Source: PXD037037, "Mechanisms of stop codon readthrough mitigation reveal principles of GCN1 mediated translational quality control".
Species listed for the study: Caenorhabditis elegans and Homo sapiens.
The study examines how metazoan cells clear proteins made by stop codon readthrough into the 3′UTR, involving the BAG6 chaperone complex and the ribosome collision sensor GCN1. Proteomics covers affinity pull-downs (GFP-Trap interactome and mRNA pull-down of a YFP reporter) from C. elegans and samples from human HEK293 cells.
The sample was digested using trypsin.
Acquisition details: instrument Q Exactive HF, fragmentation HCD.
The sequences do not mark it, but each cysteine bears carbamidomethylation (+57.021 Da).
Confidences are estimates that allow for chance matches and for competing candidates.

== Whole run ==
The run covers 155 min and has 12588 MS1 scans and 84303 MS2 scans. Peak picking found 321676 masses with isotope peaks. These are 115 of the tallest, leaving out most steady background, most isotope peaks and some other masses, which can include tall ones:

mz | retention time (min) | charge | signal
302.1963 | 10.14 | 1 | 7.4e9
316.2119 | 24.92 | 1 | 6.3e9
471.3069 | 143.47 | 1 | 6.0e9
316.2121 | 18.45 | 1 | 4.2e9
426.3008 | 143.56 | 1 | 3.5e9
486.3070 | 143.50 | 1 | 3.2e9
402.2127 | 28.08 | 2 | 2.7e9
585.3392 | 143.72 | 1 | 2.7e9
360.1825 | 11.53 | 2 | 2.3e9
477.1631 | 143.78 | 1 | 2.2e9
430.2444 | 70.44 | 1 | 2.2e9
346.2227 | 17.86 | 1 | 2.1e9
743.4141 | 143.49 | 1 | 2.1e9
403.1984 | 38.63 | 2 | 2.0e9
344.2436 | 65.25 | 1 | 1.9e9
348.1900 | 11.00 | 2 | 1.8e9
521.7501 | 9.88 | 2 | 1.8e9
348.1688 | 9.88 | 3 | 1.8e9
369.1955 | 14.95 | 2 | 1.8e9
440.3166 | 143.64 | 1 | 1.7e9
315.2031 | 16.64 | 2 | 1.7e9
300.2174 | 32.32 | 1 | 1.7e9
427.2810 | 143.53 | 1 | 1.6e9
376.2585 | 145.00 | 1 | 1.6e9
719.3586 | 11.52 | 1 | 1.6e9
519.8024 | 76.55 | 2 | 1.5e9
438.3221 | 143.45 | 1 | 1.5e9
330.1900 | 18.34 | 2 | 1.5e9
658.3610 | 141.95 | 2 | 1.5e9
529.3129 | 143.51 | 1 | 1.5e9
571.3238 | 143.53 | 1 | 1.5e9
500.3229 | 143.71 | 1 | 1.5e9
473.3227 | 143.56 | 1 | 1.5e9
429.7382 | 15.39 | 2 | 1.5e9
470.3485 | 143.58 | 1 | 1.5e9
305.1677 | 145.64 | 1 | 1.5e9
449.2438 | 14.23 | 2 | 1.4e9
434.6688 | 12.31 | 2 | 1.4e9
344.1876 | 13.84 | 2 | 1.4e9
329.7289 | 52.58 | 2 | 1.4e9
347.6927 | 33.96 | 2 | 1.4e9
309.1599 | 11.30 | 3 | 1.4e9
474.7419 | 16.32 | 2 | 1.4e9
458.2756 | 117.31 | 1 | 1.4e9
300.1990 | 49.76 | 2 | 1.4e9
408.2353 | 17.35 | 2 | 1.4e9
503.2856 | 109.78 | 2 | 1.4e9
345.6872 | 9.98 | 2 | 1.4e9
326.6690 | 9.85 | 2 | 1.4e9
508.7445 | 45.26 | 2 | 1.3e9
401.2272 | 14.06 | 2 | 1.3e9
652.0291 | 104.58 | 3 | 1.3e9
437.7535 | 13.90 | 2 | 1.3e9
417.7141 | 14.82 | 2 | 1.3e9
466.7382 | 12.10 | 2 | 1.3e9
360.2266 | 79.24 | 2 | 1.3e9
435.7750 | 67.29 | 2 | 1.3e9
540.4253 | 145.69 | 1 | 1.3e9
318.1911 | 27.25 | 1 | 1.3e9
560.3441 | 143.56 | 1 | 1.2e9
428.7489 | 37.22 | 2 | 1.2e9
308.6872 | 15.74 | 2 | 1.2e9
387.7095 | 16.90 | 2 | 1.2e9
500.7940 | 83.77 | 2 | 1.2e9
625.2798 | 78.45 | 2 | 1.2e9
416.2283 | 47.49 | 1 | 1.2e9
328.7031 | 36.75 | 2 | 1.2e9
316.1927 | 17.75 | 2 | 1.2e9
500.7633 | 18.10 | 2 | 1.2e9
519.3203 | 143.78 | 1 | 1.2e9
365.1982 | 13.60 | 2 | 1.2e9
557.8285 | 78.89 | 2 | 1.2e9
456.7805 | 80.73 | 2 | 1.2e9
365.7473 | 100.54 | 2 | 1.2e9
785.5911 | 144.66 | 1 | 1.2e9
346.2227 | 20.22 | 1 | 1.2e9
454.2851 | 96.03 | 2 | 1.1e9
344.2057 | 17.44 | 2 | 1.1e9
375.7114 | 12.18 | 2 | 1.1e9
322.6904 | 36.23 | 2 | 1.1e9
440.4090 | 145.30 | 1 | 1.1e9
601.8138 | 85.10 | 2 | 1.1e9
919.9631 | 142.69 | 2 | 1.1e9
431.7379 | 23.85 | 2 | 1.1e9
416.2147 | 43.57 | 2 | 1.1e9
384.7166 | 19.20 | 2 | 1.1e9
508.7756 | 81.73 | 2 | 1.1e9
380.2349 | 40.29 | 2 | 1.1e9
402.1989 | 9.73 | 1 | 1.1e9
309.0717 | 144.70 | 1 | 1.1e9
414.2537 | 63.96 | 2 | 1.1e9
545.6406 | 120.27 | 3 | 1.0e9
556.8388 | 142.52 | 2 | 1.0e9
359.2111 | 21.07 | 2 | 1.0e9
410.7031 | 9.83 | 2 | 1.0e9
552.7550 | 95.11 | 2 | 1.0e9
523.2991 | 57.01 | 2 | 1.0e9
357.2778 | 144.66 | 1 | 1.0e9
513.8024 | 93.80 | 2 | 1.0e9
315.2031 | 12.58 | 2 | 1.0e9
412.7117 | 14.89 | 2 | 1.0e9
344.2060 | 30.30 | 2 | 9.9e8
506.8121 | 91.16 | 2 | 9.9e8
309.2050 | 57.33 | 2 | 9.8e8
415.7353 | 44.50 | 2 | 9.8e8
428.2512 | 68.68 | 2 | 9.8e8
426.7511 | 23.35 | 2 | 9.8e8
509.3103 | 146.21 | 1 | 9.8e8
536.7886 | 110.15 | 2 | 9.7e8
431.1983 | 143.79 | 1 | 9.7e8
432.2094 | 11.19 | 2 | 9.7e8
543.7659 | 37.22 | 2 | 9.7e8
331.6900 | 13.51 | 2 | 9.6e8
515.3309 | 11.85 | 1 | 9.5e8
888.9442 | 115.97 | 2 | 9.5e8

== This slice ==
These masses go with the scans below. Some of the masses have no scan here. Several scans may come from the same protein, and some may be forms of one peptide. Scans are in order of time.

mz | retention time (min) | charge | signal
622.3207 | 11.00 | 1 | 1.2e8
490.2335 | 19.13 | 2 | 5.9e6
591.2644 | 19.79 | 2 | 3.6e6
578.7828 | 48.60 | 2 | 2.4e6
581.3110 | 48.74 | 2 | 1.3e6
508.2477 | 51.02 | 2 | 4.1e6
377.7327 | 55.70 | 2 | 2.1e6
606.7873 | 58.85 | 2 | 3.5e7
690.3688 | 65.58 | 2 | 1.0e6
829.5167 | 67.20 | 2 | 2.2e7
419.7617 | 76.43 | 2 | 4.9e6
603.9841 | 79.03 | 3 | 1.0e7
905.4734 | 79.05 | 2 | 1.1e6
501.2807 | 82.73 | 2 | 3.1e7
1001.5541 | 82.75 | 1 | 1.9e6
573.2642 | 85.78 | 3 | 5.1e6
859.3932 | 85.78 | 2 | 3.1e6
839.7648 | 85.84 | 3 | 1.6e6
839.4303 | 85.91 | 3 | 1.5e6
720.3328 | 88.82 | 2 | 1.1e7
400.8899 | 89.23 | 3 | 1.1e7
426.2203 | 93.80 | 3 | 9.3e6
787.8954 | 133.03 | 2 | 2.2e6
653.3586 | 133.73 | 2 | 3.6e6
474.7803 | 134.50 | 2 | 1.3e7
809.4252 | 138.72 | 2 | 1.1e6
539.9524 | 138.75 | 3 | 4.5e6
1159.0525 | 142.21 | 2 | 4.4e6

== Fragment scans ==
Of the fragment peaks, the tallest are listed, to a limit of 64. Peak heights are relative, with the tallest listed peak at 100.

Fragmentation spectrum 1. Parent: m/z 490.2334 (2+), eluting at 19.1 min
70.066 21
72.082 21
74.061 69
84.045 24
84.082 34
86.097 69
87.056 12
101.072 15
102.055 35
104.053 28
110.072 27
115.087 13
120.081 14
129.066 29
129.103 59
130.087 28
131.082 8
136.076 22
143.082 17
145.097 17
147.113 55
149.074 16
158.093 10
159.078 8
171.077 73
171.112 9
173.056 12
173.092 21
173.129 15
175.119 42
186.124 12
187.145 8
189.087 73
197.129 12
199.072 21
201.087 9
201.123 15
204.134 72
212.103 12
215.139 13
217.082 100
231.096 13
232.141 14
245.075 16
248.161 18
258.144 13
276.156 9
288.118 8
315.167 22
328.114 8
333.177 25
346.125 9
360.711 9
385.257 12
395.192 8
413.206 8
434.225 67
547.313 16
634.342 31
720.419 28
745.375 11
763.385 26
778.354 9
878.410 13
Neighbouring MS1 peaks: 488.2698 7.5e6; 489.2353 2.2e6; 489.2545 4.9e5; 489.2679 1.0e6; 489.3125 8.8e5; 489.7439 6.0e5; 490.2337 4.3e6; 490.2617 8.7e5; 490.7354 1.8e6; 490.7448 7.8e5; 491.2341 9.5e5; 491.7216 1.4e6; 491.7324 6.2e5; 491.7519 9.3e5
Proposed sequence: TDESITEGK
Confidence in the match: confident, 99%
Source protein: RRM domain-containing protein (rbm-28, O62325)
Annotation: {"217.082": "b2", "189.087": "a2", "204.134": "y2", "86.097": "imm(L/I)", "74.061": "a1", "434.225": "y4", "129.103": "y1-H2O", "147.113": "y1", "102.055": "imm(E)", "84.082": "imm(K-NH3)", "634.342": "y6", "130.087": "y1-NH3", "763.385": "y7", "333.177": "y3", "84.045": "imm(E-H2O)", "315.167": "y3-H2O", "199.072": "b2-H2O", "245.075": "internal DE", "547.313": "y5", "173.129": "internal SI-CO", "201.123": "internal SI", "231.096": "internal TE", "215.139": "internal IT", "878.410": "y8", "186.124": "y2-H2O", "197.129": "internal IT-H2O", "745.375": "y7-H2O", "346.125": "b3", "288.118": "internal TEG", "328.114": "b3-H2O", "187.145": "internal IT-CO"}

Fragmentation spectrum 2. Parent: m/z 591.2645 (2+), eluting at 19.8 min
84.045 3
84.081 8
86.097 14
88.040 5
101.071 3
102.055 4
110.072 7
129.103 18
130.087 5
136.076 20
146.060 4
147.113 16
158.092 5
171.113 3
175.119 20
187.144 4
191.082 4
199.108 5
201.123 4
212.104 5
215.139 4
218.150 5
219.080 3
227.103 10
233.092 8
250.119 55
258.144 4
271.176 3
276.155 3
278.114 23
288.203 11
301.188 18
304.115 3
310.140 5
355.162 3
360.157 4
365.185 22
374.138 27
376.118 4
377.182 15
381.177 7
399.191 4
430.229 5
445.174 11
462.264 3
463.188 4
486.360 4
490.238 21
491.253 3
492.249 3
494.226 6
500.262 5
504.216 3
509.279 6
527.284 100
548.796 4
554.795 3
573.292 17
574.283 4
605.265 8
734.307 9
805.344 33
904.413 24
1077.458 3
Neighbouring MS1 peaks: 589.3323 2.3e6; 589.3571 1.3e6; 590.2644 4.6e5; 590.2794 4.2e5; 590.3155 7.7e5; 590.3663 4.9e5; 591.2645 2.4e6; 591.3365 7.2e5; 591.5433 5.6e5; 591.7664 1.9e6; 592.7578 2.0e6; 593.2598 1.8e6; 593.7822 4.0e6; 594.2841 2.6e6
Proposed sequence: NYVAEDGSGNR
Confidence in the match: confident, 99%
Source protein: NADH dehydrogenase [ubiquinone] 1 alpha subcomplex subunit 12 (CELE_Y116A8C.30, E8MDW0)
Annotation: {"250.119": "a2", "805.344": "y8", "904.413": "y9", "278.114": "b2", "490.238": "y5", "175.119": "y1", "136.076": "imm(Y)", "377.182": "b3", "734.307": "y7", "605.265": "y6", "158.092": "y1-NH3", "88.040": "imm(D)", "102.055": "imm(E)", "360.157": "b3-NH3", "84.045": "imm(E-H2O)"}

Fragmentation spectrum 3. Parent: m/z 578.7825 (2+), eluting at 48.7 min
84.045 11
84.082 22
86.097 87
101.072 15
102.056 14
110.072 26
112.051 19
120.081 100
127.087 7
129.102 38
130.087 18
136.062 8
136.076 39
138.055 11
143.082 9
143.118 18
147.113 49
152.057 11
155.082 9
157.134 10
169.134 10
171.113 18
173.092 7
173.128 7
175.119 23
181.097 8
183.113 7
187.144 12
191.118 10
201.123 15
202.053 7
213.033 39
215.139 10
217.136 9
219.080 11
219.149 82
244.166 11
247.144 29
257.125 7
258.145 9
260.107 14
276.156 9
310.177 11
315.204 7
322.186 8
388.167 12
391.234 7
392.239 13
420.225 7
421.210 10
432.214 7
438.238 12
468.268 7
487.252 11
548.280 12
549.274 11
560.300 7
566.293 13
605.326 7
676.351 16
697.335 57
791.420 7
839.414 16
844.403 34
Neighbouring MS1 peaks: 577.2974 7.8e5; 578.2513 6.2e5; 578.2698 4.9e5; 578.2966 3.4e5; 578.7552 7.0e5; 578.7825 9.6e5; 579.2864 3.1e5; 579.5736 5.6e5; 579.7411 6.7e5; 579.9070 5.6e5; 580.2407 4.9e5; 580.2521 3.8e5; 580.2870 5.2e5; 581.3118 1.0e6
Proposed sequence: VAM(ox)YSAELEK
Confidence in the match: confident, 99%
Source protein: Alpha-soluble NSF attachment protein (snap-1, Q18921)
Annotation: {"86.097": "imm(L/I)", "147.113": "y1", "136.076": "imm(Y)", "129.102": "y1-H2O", "84.082": "imm(K-NH3)", "130.087": "y1-NH3", "143.118": "a2", "171.113": "b2", "676.351": "y6", "839.414": "y7", "102.056": "imm(E)", "84.045": "imm(E-H2O)", "276.156": "y2", "258.145": "y2-H2O"}

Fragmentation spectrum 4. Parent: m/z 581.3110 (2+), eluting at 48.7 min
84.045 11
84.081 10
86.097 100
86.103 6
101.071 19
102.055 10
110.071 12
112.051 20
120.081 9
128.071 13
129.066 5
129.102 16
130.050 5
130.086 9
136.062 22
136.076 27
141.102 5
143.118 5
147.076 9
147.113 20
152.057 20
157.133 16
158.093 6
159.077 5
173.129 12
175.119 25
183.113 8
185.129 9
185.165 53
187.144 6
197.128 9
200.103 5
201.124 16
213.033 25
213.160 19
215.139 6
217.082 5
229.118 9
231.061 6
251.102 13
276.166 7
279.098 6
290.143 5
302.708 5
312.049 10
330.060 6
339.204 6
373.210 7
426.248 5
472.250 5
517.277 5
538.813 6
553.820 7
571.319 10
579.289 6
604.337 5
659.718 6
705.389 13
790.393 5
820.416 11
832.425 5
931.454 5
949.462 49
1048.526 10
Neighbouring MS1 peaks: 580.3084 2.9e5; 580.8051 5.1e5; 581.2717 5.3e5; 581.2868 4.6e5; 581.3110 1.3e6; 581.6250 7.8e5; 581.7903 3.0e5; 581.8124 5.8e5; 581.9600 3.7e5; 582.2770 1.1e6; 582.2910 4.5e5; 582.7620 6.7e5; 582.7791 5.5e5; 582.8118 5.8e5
Proposed sequence: IVEDTSQLTR
Confidence in the match: confident, 99%
Source protein: Putative protein tag-278 (tag-278, Q11102)
Annotation: {"86.097": "imm(L/I)", "185.165": "a2", "949.462": "y8", "175.119": "y1", "101.071": "imm(Q)", "213.160": "b2", "705.389": "y6", "84.045": "imm(E-H2O)", "820.416": "y7", "1048.526": "y9", "102.055": "imm(E)", "276.166": "y2", "158.093": "y1-NH3", "931.454": "y8-H2O", "604.337": "y5"}

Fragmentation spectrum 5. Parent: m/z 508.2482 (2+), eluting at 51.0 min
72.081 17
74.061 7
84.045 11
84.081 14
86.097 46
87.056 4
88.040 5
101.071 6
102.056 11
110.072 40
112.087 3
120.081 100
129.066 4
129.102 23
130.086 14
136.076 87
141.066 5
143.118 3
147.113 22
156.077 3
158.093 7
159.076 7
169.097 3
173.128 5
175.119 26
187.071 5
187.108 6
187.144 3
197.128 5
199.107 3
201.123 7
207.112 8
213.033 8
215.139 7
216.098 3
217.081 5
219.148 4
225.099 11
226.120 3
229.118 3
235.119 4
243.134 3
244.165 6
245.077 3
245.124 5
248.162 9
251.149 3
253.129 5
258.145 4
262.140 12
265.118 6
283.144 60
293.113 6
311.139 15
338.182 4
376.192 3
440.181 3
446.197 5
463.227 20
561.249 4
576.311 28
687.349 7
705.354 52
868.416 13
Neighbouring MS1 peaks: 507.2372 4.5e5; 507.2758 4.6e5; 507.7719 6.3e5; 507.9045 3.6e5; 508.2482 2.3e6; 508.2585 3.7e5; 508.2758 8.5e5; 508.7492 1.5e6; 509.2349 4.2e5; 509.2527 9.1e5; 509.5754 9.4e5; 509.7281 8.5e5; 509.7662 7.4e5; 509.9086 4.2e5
Proposed sequence: FYEISNSR
Confidence in the match: confident, 99%
Source protein: NADH dehydrogenase [ubiquinone] 1 alpha subcomplex subunit 12 (CELE_Y116A8C.30, E8MDW0)
Annotation: {"120.081": "imm(F)", "136.076": "imm(Y)", "283.144": "a2", "705.354": "y6", "86.097": "imm(L/I)", "576.311": "y5", "175.119": "y1", "463.227": "y4", "311.139": "b2", "868.416": "y7", "84.045": "imm(E-H2O)", "102.056": "imm(E)", "687.349": "y6-H2O", "215.139": "internal EI-CO", "201.123": "internal IS", "158.093": "y1-NH3", "293.113": "internal YE", "265.118": "internal YE-CO", "446.197": "y4-NH3", "245.124": "y2-NH3", "173.128": "internal IS-CO", "87.056": "imm(N)", "376.192": "y3", "112.087": "imm(R-NH3)", "440.181": "b3", "243.134": "internal EI"}

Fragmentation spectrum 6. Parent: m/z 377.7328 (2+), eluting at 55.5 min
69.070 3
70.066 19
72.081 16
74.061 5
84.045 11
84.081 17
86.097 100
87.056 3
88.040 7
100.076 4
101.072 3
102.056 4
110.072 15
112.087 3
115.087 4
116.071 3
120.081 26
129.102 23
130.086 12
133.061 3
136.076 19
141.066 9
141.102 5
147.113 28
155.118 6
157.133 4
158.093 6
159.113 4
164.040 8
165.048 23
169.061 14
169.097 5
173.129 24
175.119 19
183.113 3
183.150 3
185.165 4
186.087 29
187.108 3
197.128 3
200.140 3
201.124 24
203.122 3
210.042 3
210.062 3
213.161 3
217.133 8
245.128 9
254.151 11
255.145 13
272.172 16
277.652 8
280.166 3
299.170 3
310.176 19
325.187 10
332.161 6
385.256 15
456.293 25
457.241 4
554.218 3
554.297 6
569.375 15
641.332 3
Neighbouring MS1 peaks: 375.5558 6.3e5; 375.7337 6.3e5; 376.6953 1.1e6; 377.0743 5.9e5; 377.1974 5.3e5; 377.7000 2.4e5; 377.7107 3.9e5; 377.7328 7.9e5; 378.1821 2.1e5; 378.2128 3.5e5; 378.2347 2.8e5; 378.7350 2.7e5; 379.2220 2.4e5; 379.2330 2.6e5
Proposed sequence: ANLAIPR
Confidence in the match: fairly confident, 95%
Source protein: RRM domain-containing protein (rbm-28, O62325)
Annotation: {"86.097": "imm(L/I)", "186.087": "b2", "456.293": "y4", "70.066": "imm(P)", "175.119": "y1", "272.172": "y2", "385.256": "y3", "569.375": "y5", "169.061": "b2-NH3", "255.145": "y2-NH3", "158.093": "a2", "87.056": "imm(N)", "299.170": "b3", "112.087": "imm(R-NH3)"}

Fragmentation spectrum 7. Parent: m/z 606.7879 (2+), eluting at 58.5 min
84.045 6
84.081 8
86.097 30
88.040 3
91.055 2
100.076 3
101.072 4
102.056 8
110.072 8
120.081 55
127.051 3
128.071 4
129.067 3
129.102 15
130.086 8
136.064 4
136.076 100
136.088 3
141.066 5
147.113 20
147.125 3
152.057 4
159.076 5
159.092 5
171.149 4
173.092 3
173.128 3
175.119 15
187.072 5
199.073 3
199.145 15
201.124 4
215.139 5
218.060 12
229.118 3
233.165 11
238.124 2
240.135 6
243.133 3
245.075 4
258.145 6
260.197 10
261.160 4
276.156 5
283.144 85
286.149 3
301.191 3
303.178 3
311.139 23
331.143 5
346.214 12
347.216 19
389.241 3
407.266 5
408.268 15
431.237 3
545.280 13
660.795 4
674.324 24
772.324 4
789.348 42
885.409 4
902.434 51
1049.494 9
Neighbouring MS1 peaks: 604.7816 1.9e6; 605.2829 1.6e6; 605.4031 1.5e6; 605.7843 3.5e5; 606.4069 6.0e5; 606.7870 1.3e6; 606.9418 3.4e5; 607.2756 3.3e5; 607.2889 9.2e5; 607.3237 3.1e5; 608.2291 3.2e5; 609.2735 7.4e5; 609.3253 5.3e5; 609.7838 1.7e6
Proposed sequence: YFLDENQQR
Confidence in the match: confident, 99%
Source protein: Putative H/ACA ribonucleoprotein complex subunit 3 (nola-3, Q9XVR8)
Annotation: {"136.076": "imm(Y)", "283.144": "a2", "120.081": "imm(F)", "902.434": "y7", "789.348": "y6", "86.097": "imm(L/I)", "674.324": "y5", "311.139": "b2", "175.119": "y1", "545.280": "y4", "233.165": "internal FL-CO", "1049.494": "y8", "102.056": "imm(E)", "84.045": "imm(E-H2O)", "885.409": "y7-NH3", "101.072": "imm(Q)", "201.124": "internal LD-CO", "261.160": "internal FL", "772.324": "y6-NH3", "245.075": "internal DE", "431.237": "y3", "303.178": "y2", "229.118": "internal LD", "88.040": "imm(D)", "286.149": "y2-NH3"}

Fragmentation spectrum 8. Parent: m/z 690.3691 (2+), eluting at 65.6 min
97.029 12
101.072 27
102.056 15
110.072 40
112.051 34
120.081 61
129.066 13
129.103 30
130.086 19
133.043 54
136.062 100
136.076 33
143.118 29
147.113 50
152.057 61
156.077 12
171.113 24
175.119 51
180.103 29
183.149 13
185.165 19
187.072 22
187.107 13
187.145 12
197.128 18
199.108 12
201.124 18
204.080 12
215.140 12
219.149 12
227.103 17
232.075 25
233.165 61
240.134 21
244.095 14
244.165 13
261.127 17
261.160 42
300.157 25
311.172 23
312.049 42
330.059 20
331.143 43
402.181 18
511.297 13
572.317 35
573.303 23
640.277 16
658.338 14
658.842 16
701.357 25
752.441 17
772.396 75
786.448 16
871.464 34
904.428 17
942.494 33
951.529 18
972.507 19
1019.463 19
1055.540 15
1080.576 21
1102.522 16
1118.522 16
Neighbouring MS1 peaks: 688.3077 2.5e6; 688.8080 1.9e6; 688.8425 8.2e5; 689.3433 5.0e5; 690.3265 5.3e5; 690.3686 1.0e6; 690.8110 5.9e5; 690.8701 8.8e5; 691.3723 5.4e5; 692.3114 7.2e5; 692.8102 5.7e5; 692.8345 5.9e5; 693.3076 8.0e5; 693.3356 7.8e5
Proposed sequence: DAIEAQGALHNIK
Confidence in the match: leaning, 75%
Source protein: RRM domain-containing protein (etr-1, A0A0K3AUP0), if the peptide is right
Annotation: {"147.113": "y1", "110.072": "imm(H)", "129.103": "y1-H2O", "101.072": "imm(Q)", "300.157": "b3", "187.072": "b2", "1080.576": "y10", "130.086": "y1-NH3", "951.529": "y9", "752.441": "y7", "1102.522": "b11-H2O", "102.056": "imm(E)", "511.297": "y4"}

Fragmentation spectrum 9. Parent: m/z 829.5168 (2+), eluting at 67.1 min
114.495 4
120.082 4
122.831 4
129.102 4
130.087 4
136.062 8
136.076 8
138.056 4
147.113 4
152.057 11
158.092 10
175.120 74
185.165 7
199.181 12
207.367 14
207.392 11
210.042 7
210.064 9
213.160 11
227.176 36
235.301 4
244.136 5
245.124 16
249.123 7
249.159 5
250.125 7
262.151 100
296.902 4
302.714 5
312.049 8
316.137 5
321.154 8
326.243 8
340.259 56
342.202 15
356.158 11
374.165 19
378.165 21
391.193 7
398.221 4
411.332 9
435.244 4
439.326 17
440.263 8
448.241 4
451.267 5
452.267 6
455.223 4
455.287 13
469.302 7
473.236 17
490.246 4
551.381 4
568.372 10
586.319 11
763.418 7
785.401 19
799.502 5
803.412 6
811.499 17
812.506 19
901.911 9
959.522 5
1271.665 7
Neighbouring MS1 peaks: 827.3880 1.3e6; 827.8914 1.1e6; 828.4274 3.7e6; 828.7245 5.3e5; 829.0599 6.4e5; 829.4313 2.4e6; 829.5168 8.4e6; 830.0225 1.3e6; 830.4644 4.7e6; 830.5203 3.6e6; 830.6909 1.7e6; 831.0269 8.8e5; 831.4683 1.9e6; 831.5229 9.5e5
Proposed sequence: no confident match

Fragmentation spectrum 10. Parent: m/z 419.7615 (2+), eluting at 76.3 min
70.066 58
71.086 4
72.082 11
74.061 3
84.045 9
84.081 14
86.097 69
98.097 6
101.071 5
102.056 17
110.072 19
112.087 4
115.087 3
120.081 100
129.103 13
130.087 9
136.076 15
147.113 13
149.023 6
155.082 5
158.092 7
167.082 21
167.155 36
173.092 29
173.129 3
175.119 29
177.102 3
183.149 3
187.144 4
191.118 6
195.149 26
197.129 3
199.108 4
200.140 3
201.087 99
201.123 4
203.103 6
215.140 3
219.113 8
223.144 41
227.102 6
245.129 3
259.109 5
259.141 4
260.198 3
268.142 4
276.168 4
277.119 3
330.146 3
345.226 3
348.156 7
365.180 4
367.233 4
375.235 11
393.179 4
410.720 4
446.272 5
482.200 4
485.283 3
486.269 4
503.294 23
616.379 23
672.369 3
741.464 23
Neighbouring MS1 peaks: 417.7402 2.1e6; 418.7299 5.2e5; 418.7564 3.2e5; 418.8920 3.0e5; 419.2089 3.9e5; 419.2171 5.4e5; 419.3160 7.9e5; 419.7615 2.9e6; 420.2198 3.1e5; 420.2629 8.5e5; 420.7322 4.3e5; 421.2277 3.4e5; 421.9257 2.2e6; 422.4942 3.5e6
Proposed sequence: unidentified

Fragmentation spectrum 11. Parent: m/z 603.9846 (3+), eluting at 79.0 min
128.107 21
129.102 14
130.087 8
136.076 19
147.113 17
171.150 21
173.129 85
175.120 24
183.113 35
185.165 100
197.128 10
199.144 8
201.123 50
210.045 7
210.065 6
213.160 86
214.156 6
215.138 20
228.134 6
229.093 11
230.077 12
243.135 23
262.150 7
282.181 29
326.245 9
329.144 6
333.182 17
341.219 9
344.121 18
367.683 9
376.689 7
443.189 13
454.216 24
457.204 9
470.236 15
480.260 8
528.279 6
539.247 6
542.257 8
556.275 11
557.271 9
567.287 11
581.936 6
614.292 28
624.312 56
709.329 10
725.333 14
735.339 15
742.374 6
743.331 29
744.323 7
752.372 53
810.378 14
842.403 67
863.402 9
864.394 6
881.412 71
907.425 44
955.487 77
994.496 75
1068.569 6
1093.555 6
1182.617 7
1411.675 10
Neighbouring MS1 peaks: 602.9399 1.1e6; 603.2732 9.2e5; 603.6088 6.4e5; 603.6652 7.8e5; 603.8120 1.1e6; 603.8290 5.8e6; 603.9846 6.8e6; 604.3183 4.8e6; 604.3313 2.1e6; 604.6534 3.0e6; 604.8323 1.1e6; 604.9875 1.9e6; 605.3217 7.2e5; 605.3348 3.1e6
Proposed sequence: VTVVDNNIIVEGSHGEK
Confidence in the match: confident, 99%
Source protein: SHSP domain-containing protein (CELE_Y55F3BR.6, A0A1I6CMC9)
Annotation: {"173.129": "a2", "955.487": "y9", "842.403": "y8", "201.123": "b2", "183.113": "b2-H2O", "743.331": "y7", "282.181": "b3-H2O", "614.292": "y6", "344.121": "internal DNN", "333.182": "y3", "147.113": "y1", "470.236": "y4", "129.102": "y1-H2O", "443.189": "internal VDNN", "1411.675": "y13", "557.271": "y5", "326.245": "internal IIV", "341.219": "internal NII", "457.204": "internal DNNI", "130.087": "y1-NH3", "1182.617": "y11", "1068.569": "y10", "742.374": "b7", "329.144": "internal VDN"}

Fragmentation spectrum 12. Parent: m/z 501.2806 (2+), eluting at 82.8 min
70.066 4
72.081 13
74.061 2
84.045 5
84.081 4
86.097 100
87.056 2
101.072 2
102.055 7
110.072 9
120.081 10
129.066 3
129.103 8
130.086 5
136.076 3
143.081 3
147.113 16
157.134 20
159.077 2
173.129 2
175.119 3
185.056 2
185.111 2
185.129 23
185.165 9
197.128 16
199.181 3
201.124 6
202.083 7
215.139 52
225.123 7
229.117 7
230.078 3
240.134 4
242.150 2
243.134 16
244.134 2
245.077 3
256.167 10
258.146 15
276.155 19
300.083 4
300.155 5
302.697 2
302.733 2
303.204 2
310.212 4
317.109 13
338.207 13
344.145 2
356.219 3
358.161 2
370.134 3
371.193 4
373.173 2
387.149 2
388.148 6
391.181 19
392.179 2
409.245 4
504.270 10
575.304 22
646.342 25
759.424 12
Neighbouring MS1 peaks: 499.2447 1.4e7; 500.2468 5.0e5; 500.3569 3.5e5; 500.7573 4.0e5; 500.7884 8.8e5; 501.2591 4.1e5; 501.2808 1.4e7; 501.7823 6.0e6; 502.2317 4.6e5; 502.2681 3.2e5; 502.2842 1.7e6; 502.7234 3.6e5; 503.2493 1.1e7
Proposed sequence: ELLAAIDEK
Confidence in the match: confident, 99%
Source protein: Alpha-soluble NSF attachment protein (snap-1, Q18921)
Annotation: {"86.097": "imm(L/I)", "215.139": "a2", "646.342": "y6", "185.129": "internal LA", "575.304": "y5", "157.134": "internal LA-CO", "276.155": "y2", "391.181": "y3", "243.134": "b2", "147.113": "y1", "258.146": "y2-H2O", "338.207": "b3-H2O", "759.424": "y7", "504.270": "y4", "256.167": "internal LAA", "129.103": "y1-H2O", "225.123": "b2-H2O", "229.117": "internal ID", "102.055": "a1", "201.124": "internal ID-CO", "300.155": "internal AID", "84.045": "imm(E-H2O)", "130.086": "y1-NH3", "84.081": "imm(K-NH3)", "409.245": "b4-H2O", "371.193": "internal AAID", "143.081": "internal AA", "245.077": "internal DE", "356.219": "b3", "373.173": "y3-H2O", "358.161": "internal IDE"}

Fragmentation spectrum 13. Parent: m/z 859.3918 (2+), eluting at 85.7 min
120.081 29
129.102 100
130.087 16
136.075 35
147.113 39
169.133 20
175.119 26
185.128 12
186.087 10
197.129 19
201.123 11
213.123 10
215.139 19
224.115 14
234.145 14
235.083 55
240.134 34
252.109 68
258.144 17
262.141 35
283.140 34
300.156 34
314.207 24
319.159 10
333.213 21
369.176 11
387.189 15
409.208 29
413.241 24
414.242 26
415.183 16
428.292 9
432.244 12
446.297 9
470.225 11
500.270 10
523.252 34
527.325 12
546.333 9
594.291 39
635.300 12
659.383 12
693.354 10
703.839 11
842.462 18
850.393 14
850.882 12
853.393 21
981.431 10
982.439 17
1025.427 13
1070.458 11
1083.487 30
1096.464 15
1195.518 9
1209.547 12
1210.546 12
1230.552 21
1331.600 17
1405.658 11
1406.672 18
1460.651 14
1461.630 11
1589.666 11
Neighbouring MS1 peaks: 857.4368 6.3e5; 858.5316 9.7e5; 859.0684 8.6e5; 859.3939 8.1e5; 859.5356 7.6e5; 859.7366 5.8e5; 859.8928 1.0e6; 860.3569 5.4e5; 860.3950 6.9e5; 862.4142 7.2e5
Proposed sequence: KEETFTECVANFDK
Confidence in the match: confident, 99%
Source protein: Alpha-soluble NSF attachment protein (snap-1, Q18921)
Annotation: {"129.102": "y1-H2O", "147.113": "y1", "594.291": "y5", "262.141": "y2", "240.134": "b2-H2O", "523.252": "y4", "1083.487": "y9", "120.081": "imm(F)", "409.208": "y3", "853.393": "y7", "1230.552": "y10", "1331.600": "y11", "258.144": "b2", "982.439": "y8", "130.087": "y1-NH3", "387.189": "b3", "1460.651": "y12", "850.393": "parent-H2O^2+", "1025.427": "b8", "635.300": "b5", "850.882": "parent-NH3^2+", "470.225": "b4-H2O", "1589.666": "y13", "369.176": "b3-H2O", "693.354": "y6", "1195.518": "b10"}

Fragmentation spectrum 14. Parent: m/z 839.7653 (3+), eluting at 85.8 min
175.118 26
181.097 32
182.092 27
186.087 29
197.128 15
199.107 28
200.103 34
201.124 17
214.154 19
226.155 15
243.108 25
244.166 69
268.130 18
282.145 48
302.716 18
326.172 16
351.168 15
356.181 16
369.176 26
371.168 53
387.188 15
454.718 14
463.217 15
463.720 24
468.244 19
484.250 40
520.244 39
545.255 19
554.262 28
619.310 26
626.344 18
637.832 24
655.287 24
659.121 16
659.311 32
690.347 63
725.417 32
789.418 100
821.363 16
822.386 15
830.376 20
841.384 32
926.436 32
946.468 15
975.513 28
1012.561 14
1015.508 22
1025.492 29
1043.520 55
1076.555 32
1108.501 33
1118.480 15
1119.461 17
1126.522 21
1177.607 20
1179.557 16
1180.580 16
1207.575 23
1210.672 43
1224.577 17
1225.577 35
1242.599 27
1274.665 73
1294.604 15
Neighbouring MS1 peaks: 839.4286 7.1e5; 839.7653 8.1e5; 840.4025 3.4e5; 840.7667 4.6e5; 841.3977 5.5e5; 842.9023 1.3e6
Proposed sequence: QAPPPHTEPSTVPTTSVVAVM(ox)EPK as its M+1 isotope
Confidence in the match: fairly confident, 90%
Source protein: Complex I assembly factor TIMMDC1, mitochondrial (CELE_Y38F2AR.3, I2HAE1)
Annotation: {"789.418": "y7", "1274.665": "y12", "244.166": "y2", "690.347": "y6", "1210.672": "y12-CH4SO", "520.244": "y4", "1225.577": "b12-NH3", "200.103": "b2", "841.384": "b8-NH3", "1076.555": "y10", "725.417": "y7-CH4SO", "659.311": "internal PPPHTE", "975.513": "y9", "182.092": "b2-H2O", "1242.599": "b12", "619.310": "y5", "637.832": "y12^2+", "1126.522": "b11-NH3", "1177.607": "y11", "1224.577": "b12-H2O", "356.181": "y3-NH3", "387.188": "internal PTTS", "226.155": "y2-H2O", "1012.561": "y10-CH4SO"}

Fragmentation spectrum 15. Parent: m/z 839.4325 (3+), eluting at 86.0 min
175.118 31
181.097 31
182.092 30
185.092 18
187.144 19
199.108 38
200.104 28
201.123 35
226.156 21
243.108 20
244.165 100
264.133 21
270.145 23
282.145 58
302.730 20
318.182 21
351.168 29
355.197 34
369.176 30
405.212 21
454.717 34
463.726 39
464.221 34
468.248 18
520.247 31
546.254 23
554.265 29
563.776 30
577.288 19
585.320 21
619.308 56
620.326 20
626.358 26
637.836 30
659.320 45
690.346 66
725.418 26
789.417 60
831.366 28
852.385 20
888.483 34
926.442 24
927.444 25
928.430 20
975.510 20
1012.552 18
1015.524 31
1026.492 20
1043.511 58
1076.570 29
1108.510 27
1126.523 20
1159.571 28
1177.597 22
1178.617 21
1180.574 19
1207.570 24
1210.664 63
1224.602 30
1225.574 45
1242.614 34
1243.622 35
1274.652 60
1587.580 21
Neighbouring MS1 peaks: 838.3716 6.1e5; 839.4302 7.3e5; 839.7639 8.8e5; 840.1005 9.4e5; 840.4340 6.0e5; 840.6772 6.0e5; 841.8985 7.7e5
Proposed sequence: QAPPPHTEPSTVPTTSVVAVM(ox)EPK
Confidence in the match: fairly confident, 90%
Source protein: Complex I assembly factor TIMMDC1, mitochondrial (CELE_Y38F2AR.3, I2HAE1)
Annotation: {"244.165": "y2", "690.346": "y6", "1210.664": "y12-CH4SO", "789.417": "y7", "1274.652": "y12", "619.308": "y5", "1225.574": "b12-NH3", "1243.622": "b12 M+1", "355.197": "y3-H2O", "1242.614": "b12", "888.483": "y8", "520.247": "y4", "637.836": "y12^2+", "182.092": "b2-H2O", "1224.602": "b12-H2O", "1076.570": "y10", "200.104": "b2", "725.418": "y7-CH4SO", "1177.597": "y11", "226.156": "y2-H2O", "585.320": "internal PTTSVV", "975.510": "y9", "1126.523": "b11-NH3"}

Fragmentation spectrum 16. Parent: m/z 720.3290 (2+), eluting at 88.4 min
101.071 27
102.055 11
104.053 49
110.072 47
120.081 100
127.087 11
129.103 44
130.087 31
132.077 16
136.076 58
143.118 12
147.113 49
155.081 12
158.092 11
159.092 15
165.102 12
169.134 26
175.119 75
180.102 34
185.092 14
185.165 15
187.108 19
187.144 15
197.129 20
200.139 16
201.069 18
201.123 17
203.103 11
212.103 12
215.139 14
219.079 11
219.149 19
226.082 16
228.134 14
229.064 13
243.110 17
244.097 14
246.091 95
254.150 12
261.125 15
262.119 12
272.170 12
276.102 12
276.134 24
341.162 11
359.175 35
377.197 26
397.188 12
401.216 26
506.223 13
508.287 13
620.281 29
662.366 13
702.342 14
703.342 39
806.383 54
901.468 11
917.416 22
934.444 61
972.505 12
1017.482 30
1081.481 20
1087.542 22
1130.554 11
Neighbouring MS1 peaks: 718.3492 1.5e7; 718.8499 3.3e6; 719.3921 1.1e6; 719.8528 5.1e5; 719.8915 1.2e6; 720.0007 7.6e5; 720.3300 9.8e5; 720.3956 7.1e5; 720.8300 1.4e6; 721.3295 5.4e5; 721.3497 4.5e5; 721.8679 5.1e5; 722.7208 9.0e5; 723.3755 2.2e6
Proposed sequence: MNLM(ox)QSVNEAMR
Confidence in the match: confident, 99%
Source protein: 2-oxoisovalerate dehydrogenase subunit beta, mitochondrial (bckd-1b, Q93619)
Annotation: {"246.091": "b2", "175.119": "y1", "934.444": "y8", "806.383": "y7", "104.053": "imm(M)", "359.175": "b3", "1017.482": "y9-CH4SO", "620.281": "y5", "101.071": "imm(Q)", "377.197": "y3", "917.416": "y8-NH3", "1081.481": "y9", "229.064": "b2-NH3", "158.092": "y1-NH3", "102.055": "imm(E)", "341.162": "b3-H2O"}

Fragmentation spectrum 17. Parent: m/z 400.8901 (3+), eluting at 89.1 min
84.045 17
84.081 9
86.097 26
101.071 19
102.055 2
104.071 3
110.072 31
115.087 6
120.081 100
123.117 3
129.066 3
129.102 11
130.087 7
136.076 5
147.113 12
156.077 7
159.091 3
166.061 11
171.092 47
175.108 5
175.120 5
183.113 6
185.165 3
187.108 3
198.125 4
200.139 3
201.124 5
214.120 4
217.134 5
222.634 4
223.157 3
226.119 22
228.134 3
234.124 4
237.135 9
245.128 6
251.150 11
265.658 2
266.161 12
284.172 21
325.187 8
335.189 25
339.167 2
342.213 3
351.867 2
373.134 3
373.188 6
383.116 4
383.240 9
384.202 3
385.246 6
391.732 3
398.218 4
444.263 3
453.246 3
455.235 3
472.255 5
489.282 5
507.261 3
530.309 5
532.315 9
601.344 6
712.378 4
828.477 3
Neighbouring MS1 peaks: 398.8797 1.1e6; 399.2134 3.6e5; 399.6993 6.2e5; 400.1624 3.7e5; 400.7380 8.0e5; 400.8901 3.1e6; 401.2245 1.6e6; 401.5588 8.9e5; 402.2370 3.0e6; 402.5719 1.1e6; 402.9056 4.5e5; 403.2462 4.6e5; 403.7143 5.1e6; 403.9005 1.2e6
Proposed sequence: FPQVQAFVHK
Confidence in the match: confident, 99%
Source protein: Selenoprotein F (CELE_Y76B12C.3, Q9N4C6)
Annotation: {"120.081": "imm(F)", "110.072": "imm(H)", "284.172": "y2", "101.071": "imm(Q)", "84.045": "imm(Q-NH3)", "147.113": "y1", "266.161": "y2-H2O", "129.102": "y1-H2O", "383.240": "y3", "84.081": "imm(K-NH3)", "325.187": "internal PQV", "130.087": "y1-NH3", "601.344": "y5", "245.128": "b2", "373.188": "b3", "530.309": "y4", "217.134": "a2", "472.255": "b4", "712.378": "y6-NH3", "828.477": "y7", "444.263": "a4", "453.246": "internal PQVQ", "384.202": "internal FVH", "265.658": "y4^2+", "351.867": "y9^3+"}

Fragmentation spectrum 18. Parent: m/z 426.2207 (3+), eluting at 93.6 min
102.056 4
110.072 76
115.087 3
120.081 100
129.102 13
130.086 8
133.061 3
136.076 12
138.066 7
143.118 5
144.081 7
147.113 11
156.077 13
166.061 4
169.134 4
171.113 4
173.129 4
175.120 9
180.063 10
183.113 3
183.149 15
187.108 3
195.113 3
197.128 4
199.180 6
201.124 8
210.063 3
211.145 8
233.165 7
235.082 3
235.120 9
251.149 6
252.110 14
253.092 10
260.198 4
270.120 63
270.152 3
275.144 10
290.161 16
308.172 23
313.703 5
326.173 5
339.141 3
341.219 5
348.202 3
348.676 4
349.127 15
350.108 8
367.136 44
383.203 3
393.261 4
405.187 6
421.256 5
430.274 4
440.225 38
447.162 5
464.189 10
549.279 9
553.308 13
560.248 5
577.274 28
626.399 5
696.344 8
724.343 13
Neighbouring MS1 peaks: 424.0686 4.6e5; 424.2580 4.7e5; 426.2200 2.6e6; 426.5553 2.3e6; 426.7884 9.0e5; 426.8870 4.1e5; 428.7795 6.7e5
Proposed sequence: DNHPLFIGIHN
Confidence in the match: confident, 99%
Source protein: Serine or cysteine protease inhibitor (srp-6, G5EFH4)
Annotation: {"120.081": "imm(F)", "110.072": "imm(H)", "270.120": "y2", "367.136": "b3", "440.225": "y4", "577.274": "b5", "308.172": "internal GIH", "349.127": "b3-H2O", "183.149": "internal PL-CO", "252.110": "y2-H2O", "724.343": "b6", "553.308": "y5", "253.092": "y2-NH3", "464.189": "b4", "235.120": "internal HP", "549.279": "a5", "211.145": "internal PL", "696.344": "a6", "350.108": "b3-NH3", "251.149": "internal IH", "143.118": "internal IG-CO", "447.162": "b4-NH3", "421.256": "internal IGIH", "560.248": "b5-NH3", "171.113": "internal IG", "383.203": "y3", "133.061": "y1", "348.202": "internal HPL", "339.141": "a3"}

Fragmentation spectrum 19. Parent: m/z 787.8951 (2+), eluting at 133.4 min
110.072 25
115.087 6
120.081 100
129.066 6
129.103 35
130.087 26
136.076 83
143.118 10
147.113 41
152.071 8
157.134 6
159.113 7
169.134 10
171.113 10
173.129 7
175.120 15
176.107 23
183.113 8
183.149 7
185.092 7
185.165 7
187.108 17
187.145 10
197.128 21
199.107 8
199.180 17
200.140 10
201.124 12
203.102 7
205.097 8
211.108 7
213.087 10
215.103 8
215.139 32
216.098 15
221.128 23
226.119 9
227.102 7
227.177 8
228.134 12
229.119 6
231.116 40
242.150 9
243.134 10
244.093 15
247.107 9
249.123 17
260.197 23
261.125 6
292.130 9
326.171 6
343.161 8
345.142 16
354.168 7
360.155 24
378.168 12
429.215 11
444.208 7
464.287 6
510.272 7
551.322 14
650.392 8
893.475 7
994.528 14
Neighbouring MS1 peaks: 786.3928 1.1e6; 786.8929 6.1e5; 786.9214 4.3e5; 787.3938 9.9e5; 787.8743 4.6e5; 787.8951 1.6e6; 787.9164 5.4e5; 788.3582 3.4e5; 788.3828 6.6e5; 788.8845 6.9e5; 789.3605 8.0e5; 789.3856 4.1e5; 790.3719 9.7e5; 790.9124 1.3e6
Proposed sequence: no reliable match

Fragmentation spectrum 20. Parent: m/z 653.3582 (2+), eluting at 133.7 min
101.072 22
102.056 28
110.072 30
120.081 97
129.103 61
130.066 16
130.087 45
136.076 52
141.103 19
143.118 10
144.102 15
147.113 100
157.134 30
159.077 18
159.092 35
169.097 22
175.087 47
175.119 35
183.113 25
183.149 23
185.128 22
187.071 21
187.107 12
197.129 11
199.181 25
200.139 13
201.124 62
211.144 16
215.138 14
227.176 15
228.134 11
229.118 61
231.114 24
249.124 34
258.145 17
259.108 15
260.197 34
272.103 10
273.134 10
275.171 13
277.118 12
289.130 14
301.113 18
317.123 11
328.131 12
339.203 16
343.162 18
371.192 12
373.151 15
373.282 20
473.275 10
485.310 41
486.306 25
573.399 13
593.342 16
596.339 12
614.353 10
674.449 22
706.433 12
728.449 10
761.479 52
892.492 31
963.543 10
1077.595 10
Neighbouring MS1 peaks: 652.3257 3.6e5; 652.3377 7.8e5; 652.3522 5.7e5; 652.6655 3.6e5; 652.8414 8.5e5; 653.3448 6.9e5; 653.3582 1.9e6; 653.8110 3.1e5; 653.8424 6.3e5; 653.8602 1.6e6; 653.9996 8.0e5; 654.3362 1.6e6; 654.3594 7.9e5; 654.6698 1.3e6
Proposed sequence: LDNW(ox)STSLLLK
Confidence in the match: fairly confident, 90%
Source protein: Alpha-soluble NSF attachment protein (snap-1, Q18921)
Annotation: {"147.113": "y1", "201.124": "a2", "129.103": "y1-H2O", "229.118": "b2", "761.479": "y7", "130.087": "y1-NH3", "159.092": "imm(W)", "260.197": "y2", "674.449": "y6", "373.282": "y3", "343.162": "b3", "573.399": "y5", "1077.595": "y9", "473.275": "y8-H2O^2+", "963.543": "y8"}

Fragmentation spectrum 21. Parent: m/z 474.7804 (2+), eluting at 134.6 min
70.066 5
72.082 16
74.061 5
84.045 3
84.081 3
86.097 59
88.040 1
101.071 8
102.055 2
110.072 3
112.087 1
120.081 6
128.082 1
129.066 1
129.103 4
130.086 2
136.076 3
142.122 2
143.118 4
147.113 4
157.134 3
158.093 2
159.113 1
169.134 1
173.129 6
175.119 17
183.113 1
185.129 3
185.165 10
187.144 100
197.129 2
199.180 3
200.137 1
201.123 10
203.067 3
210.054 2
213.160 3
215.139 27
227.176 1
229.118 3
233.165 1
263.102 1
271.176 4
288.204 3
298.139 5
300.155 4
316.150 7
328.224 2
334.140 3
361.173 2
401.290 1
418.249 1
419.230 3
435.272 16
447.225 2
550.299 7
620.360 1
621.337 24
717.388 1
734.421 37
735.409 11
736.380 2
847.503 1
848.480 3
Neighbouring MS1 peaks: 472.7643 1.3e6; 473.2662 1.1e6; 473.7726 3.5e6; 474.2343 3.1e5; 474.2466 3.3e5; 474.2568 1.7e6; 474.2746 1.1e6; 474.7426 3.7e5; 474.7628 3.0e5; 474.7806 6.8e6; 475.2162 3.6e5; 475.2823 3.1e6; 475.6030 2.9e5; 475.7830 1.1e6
Proposed sequence: TLLADFIR
Confidence in the match: confident, 99%
Source protein: MItoGuArdin homolog (miga-1, Q21096)
Annotation: {"187.144": "a2", "86.097": "imm(L/I)", "734.421": "y6", "215.139": "b2", "621.337": "y5", "175.119": "y1", "435.272": "y3", "550.299": "y4", "120.081": "imm(F)", "74.061": "a1", "271.176": "y2-NH3", "300.155": "internal LAD", "185.129": "internal LA", "199.180": "internal LL-CO", "334.140": "internal ADF", "157.134": "internal LA-CO", "288.204": "y2", "158.093": "y1-NH3", "328.224": "b3", "447.225": "internal LADF", "197.129": "b2-H2O", "263.102": "internal DF", "418.249": "y3-NH3", "88.040": "imm(D)", "227.176": "internal LL", "847.503": "y7", "717.388": "y6-NH3", "112.087": "imm(R-NH3)"}

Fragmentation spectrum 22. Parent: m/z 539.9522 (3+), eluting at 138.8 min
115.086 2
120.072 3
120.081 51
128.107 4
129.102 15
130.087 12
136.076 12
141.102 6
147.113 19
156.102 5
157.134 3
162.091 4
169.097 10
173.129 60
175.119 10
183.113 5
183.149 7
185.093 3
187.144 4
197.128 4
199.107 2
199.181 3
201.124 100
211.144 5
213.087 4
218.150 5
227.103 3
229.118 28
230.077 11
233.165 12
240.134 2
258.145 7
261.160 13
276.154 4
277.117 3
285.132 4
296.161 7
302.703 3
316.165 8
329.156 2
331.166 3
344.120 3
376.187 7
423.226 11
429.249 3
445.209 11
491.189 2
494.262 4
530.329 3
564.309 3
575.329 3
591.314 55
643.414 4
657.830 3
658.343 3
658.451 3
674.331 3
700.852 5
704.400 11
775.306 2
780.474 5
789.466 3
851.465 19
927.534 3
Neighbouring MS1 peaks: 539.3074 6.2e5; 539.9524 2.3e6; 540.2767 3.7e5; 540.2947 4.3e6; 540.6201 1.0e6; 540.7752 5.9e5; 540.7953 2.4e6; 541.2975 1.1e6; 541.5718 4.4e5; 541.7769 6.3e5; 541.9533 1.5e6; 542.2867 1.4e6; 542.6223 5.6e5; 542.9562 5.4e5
Proposed sequence: SLNDNFFHIIQAAK
Confidence in the match: confident, 99%
Source protein: Mediator of RNA polymerase II transcription subunit 22 (mdt-22, Q23679)
Annotation: {"201.124": "b2", "173.129": "a2", "120.081": "imm(F)", "147.113": "y1", "129.102": "y1-H2O", "130.087": "y1-NH3", "230.077": "internal ND", "700.852": "b12^2+", "780.474": "y7", "218.150": "y2", "183.113": "b2-H2O", "643.414": "y6", "285.132": "internal FH", "344.120": "internal NDN", "530.329": "y5", "927.534": "y8", "491.189": "internal NDNF"}
Apparently also in the isolation window: DIFLPAFEK/2 at m/z 540.29, with b2 229.118, y2 276.154, b3 376.187, y3 423.226, y4 494.262, y5 591.314, y6 704.400, y7 851.465

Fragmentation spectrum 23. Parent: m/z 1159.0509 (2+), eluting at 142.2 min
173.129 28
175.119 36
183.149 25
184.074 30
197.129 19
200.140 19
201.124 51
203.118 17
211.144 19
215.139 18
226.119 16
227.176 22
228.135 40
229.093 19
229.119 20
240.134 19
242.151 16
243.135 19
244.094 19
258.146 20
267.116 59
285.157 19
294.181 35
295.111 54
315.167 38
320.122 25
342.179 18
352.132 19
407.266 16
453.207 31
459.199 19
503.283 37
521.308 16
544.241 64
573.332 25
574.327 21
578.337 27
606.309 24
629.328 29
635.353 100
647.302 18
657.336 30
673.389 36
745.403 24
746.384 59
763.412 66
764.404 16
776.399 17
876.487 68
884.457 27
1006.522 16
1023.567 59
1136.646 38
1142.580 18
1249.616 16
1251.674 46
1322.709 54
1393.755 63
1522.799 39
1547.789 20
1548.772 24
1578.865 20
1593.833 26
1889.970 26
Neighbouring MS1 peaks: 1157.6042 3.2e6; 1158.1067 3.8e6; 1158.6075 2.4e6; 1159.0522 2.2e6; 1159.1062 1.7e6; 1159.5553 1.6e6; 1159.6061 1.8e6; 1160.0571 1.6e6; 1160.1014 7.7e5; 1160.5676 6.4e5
Proposed sequence: M(ox)FGGGGSNAEAADLFIQGGNLFK
Confidence in the match: confident, 99%
Source protein: Alpha-soluble NSF attachment protein (snap-1, Q18921)
Annotation: {"635.353": "y6", "876.487": "y8", "763.412": "y7", "1393.755": "y13", "1023.567": "y9", "746.384": "y7-NH3", "267.116": "a2", "1322.709": "y12", "295.111": "b2", "201.124": "internal DL-CO", "1251.674": "y11", "228.135": "internal NL", "1522.799": "y14", "1136.646": "y10", "294.181": "y2", "578.337": "y5", "1593.833": "y15", "229.119": "internal DL", "200.140": "internal NL-CO", "285.157": "internal GNL", "459.199": "b6-CH4SO", "229.093": "internal GGN", "352.132": "b3", "342.179": "internal GGNL", "521.308": "y4", "242.151": "internal IQ", "407.266": "y3"}

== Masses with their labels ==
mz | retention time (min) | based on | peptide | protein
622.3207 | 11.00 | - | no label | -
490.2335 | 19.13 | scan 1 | TDESITEGK | rbm-28
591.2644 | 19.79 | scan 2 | NYVAEDGSGNR | NADH dehydrogenase [ubiquinone] 1 alpha subcomplex subunit 12 (E8MDW0)
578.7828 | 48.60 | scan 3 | VAM(ox)YSAELEK | snap-1
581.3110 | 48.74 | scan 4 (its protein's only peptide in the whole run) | IVEDTSQLTR | tag-278 (rests on one peptide)
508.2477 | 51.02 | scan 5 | FYEISNSR | NADH dehydrogenase [ubiquinone] 1 alpha subcomplex subunit 12 (E8MDW0)
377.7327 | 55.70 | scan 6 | ANLAIPR | rbm-28
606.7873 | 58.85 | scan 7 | YFLDENQQR | nola-3
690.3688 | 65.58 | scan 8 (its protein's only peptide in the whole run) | DAIEAQGALHNIK (uncertain) | etr-1, if the peptide is right (rests on one peptide)
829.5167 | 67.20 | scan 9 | no label | -
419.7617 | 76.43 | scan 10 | no label | -
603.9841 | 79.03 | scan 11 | VTVVDNNIIVEGSHGEK | SHSP domain-containing protein (A0A1I6CMC9)
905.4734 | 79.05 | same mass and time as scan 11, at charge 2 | VTVVDNNIIVEGSHGEK | SHSP domain-containing protein (A0A1I6CMC9)
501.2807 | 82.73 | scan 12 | ELLAAIDEK | snap-1
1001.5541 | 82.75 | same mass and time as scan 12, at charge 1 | ELLAAIDEK | snap-1
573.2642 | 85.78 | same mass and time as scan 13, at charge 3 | KEETFTECVANFDK | snap-1
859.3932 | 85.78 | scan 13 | KEETFTECVANFDK | snap-1
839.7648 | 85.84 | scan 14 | QAPPPHTEPSTVPTTSVVAVM(ox)EPK as its M+1 isotope | Complex I assembly factor TIMMDC1, mitochondrial (I2HAE1)
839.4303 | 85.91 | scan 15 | QAPPPHTEPSTVPTTSVVAVM(ox)EPK | Complex I assembly factor TIMMDC1, mitochondrial (I2HAE1)
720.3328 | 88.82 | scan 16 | MNLM(ox)QSVNEAMR | bckd-1b
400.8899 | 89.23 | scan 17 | FPQVQAFVHK | Selenoprotein F (Q9N4C6)
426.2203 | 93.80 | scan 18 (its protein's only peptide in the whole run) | DNHPLFIGIHN | srp-6 (rests on one peptide)
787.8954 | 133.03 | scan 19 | no label | -
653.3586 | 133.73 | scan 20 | LDNW(ox)STSLLLK | snap-1
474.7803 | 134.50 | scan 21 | TLLADFIR | miga-1
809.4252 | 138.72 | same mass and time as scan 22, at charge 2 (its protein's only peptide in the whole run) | SLNDNFFHIIQAAK | mdt-22 (rests on one peptide)
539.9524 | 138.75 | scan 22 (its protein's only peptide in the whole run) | SLNDNFFHIIQAAK | mdt-22 (rests on one peptide)
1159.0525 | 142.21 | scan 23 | M(ox)FGGGGSNAEAADLFIQGGNLFK | snap-1

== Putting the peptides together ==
- Scans 1 and 6: 2 peptides of RRM domain-containing protein (rbm-28, O62325). These scans cover residues 255-263 and 337-343 of its 608 residues.
- Scans 2 and 5: 2 peptides of NADH dehydrogenase [ubiquinone] 1 alpha subcomplex subunit 12 (CELE_Y116A8C.30, E8MDW0). These scans cover residues 26-44 of its 151 residues.
- Scans 3, 12, 13, 20 and 23: 5 peptides of Alpha-soluble NSF attachment protein (snap-1, Q18921). These scans cover residues 29-51, 167-176, 245-267 and 271-281 of its 295 residues.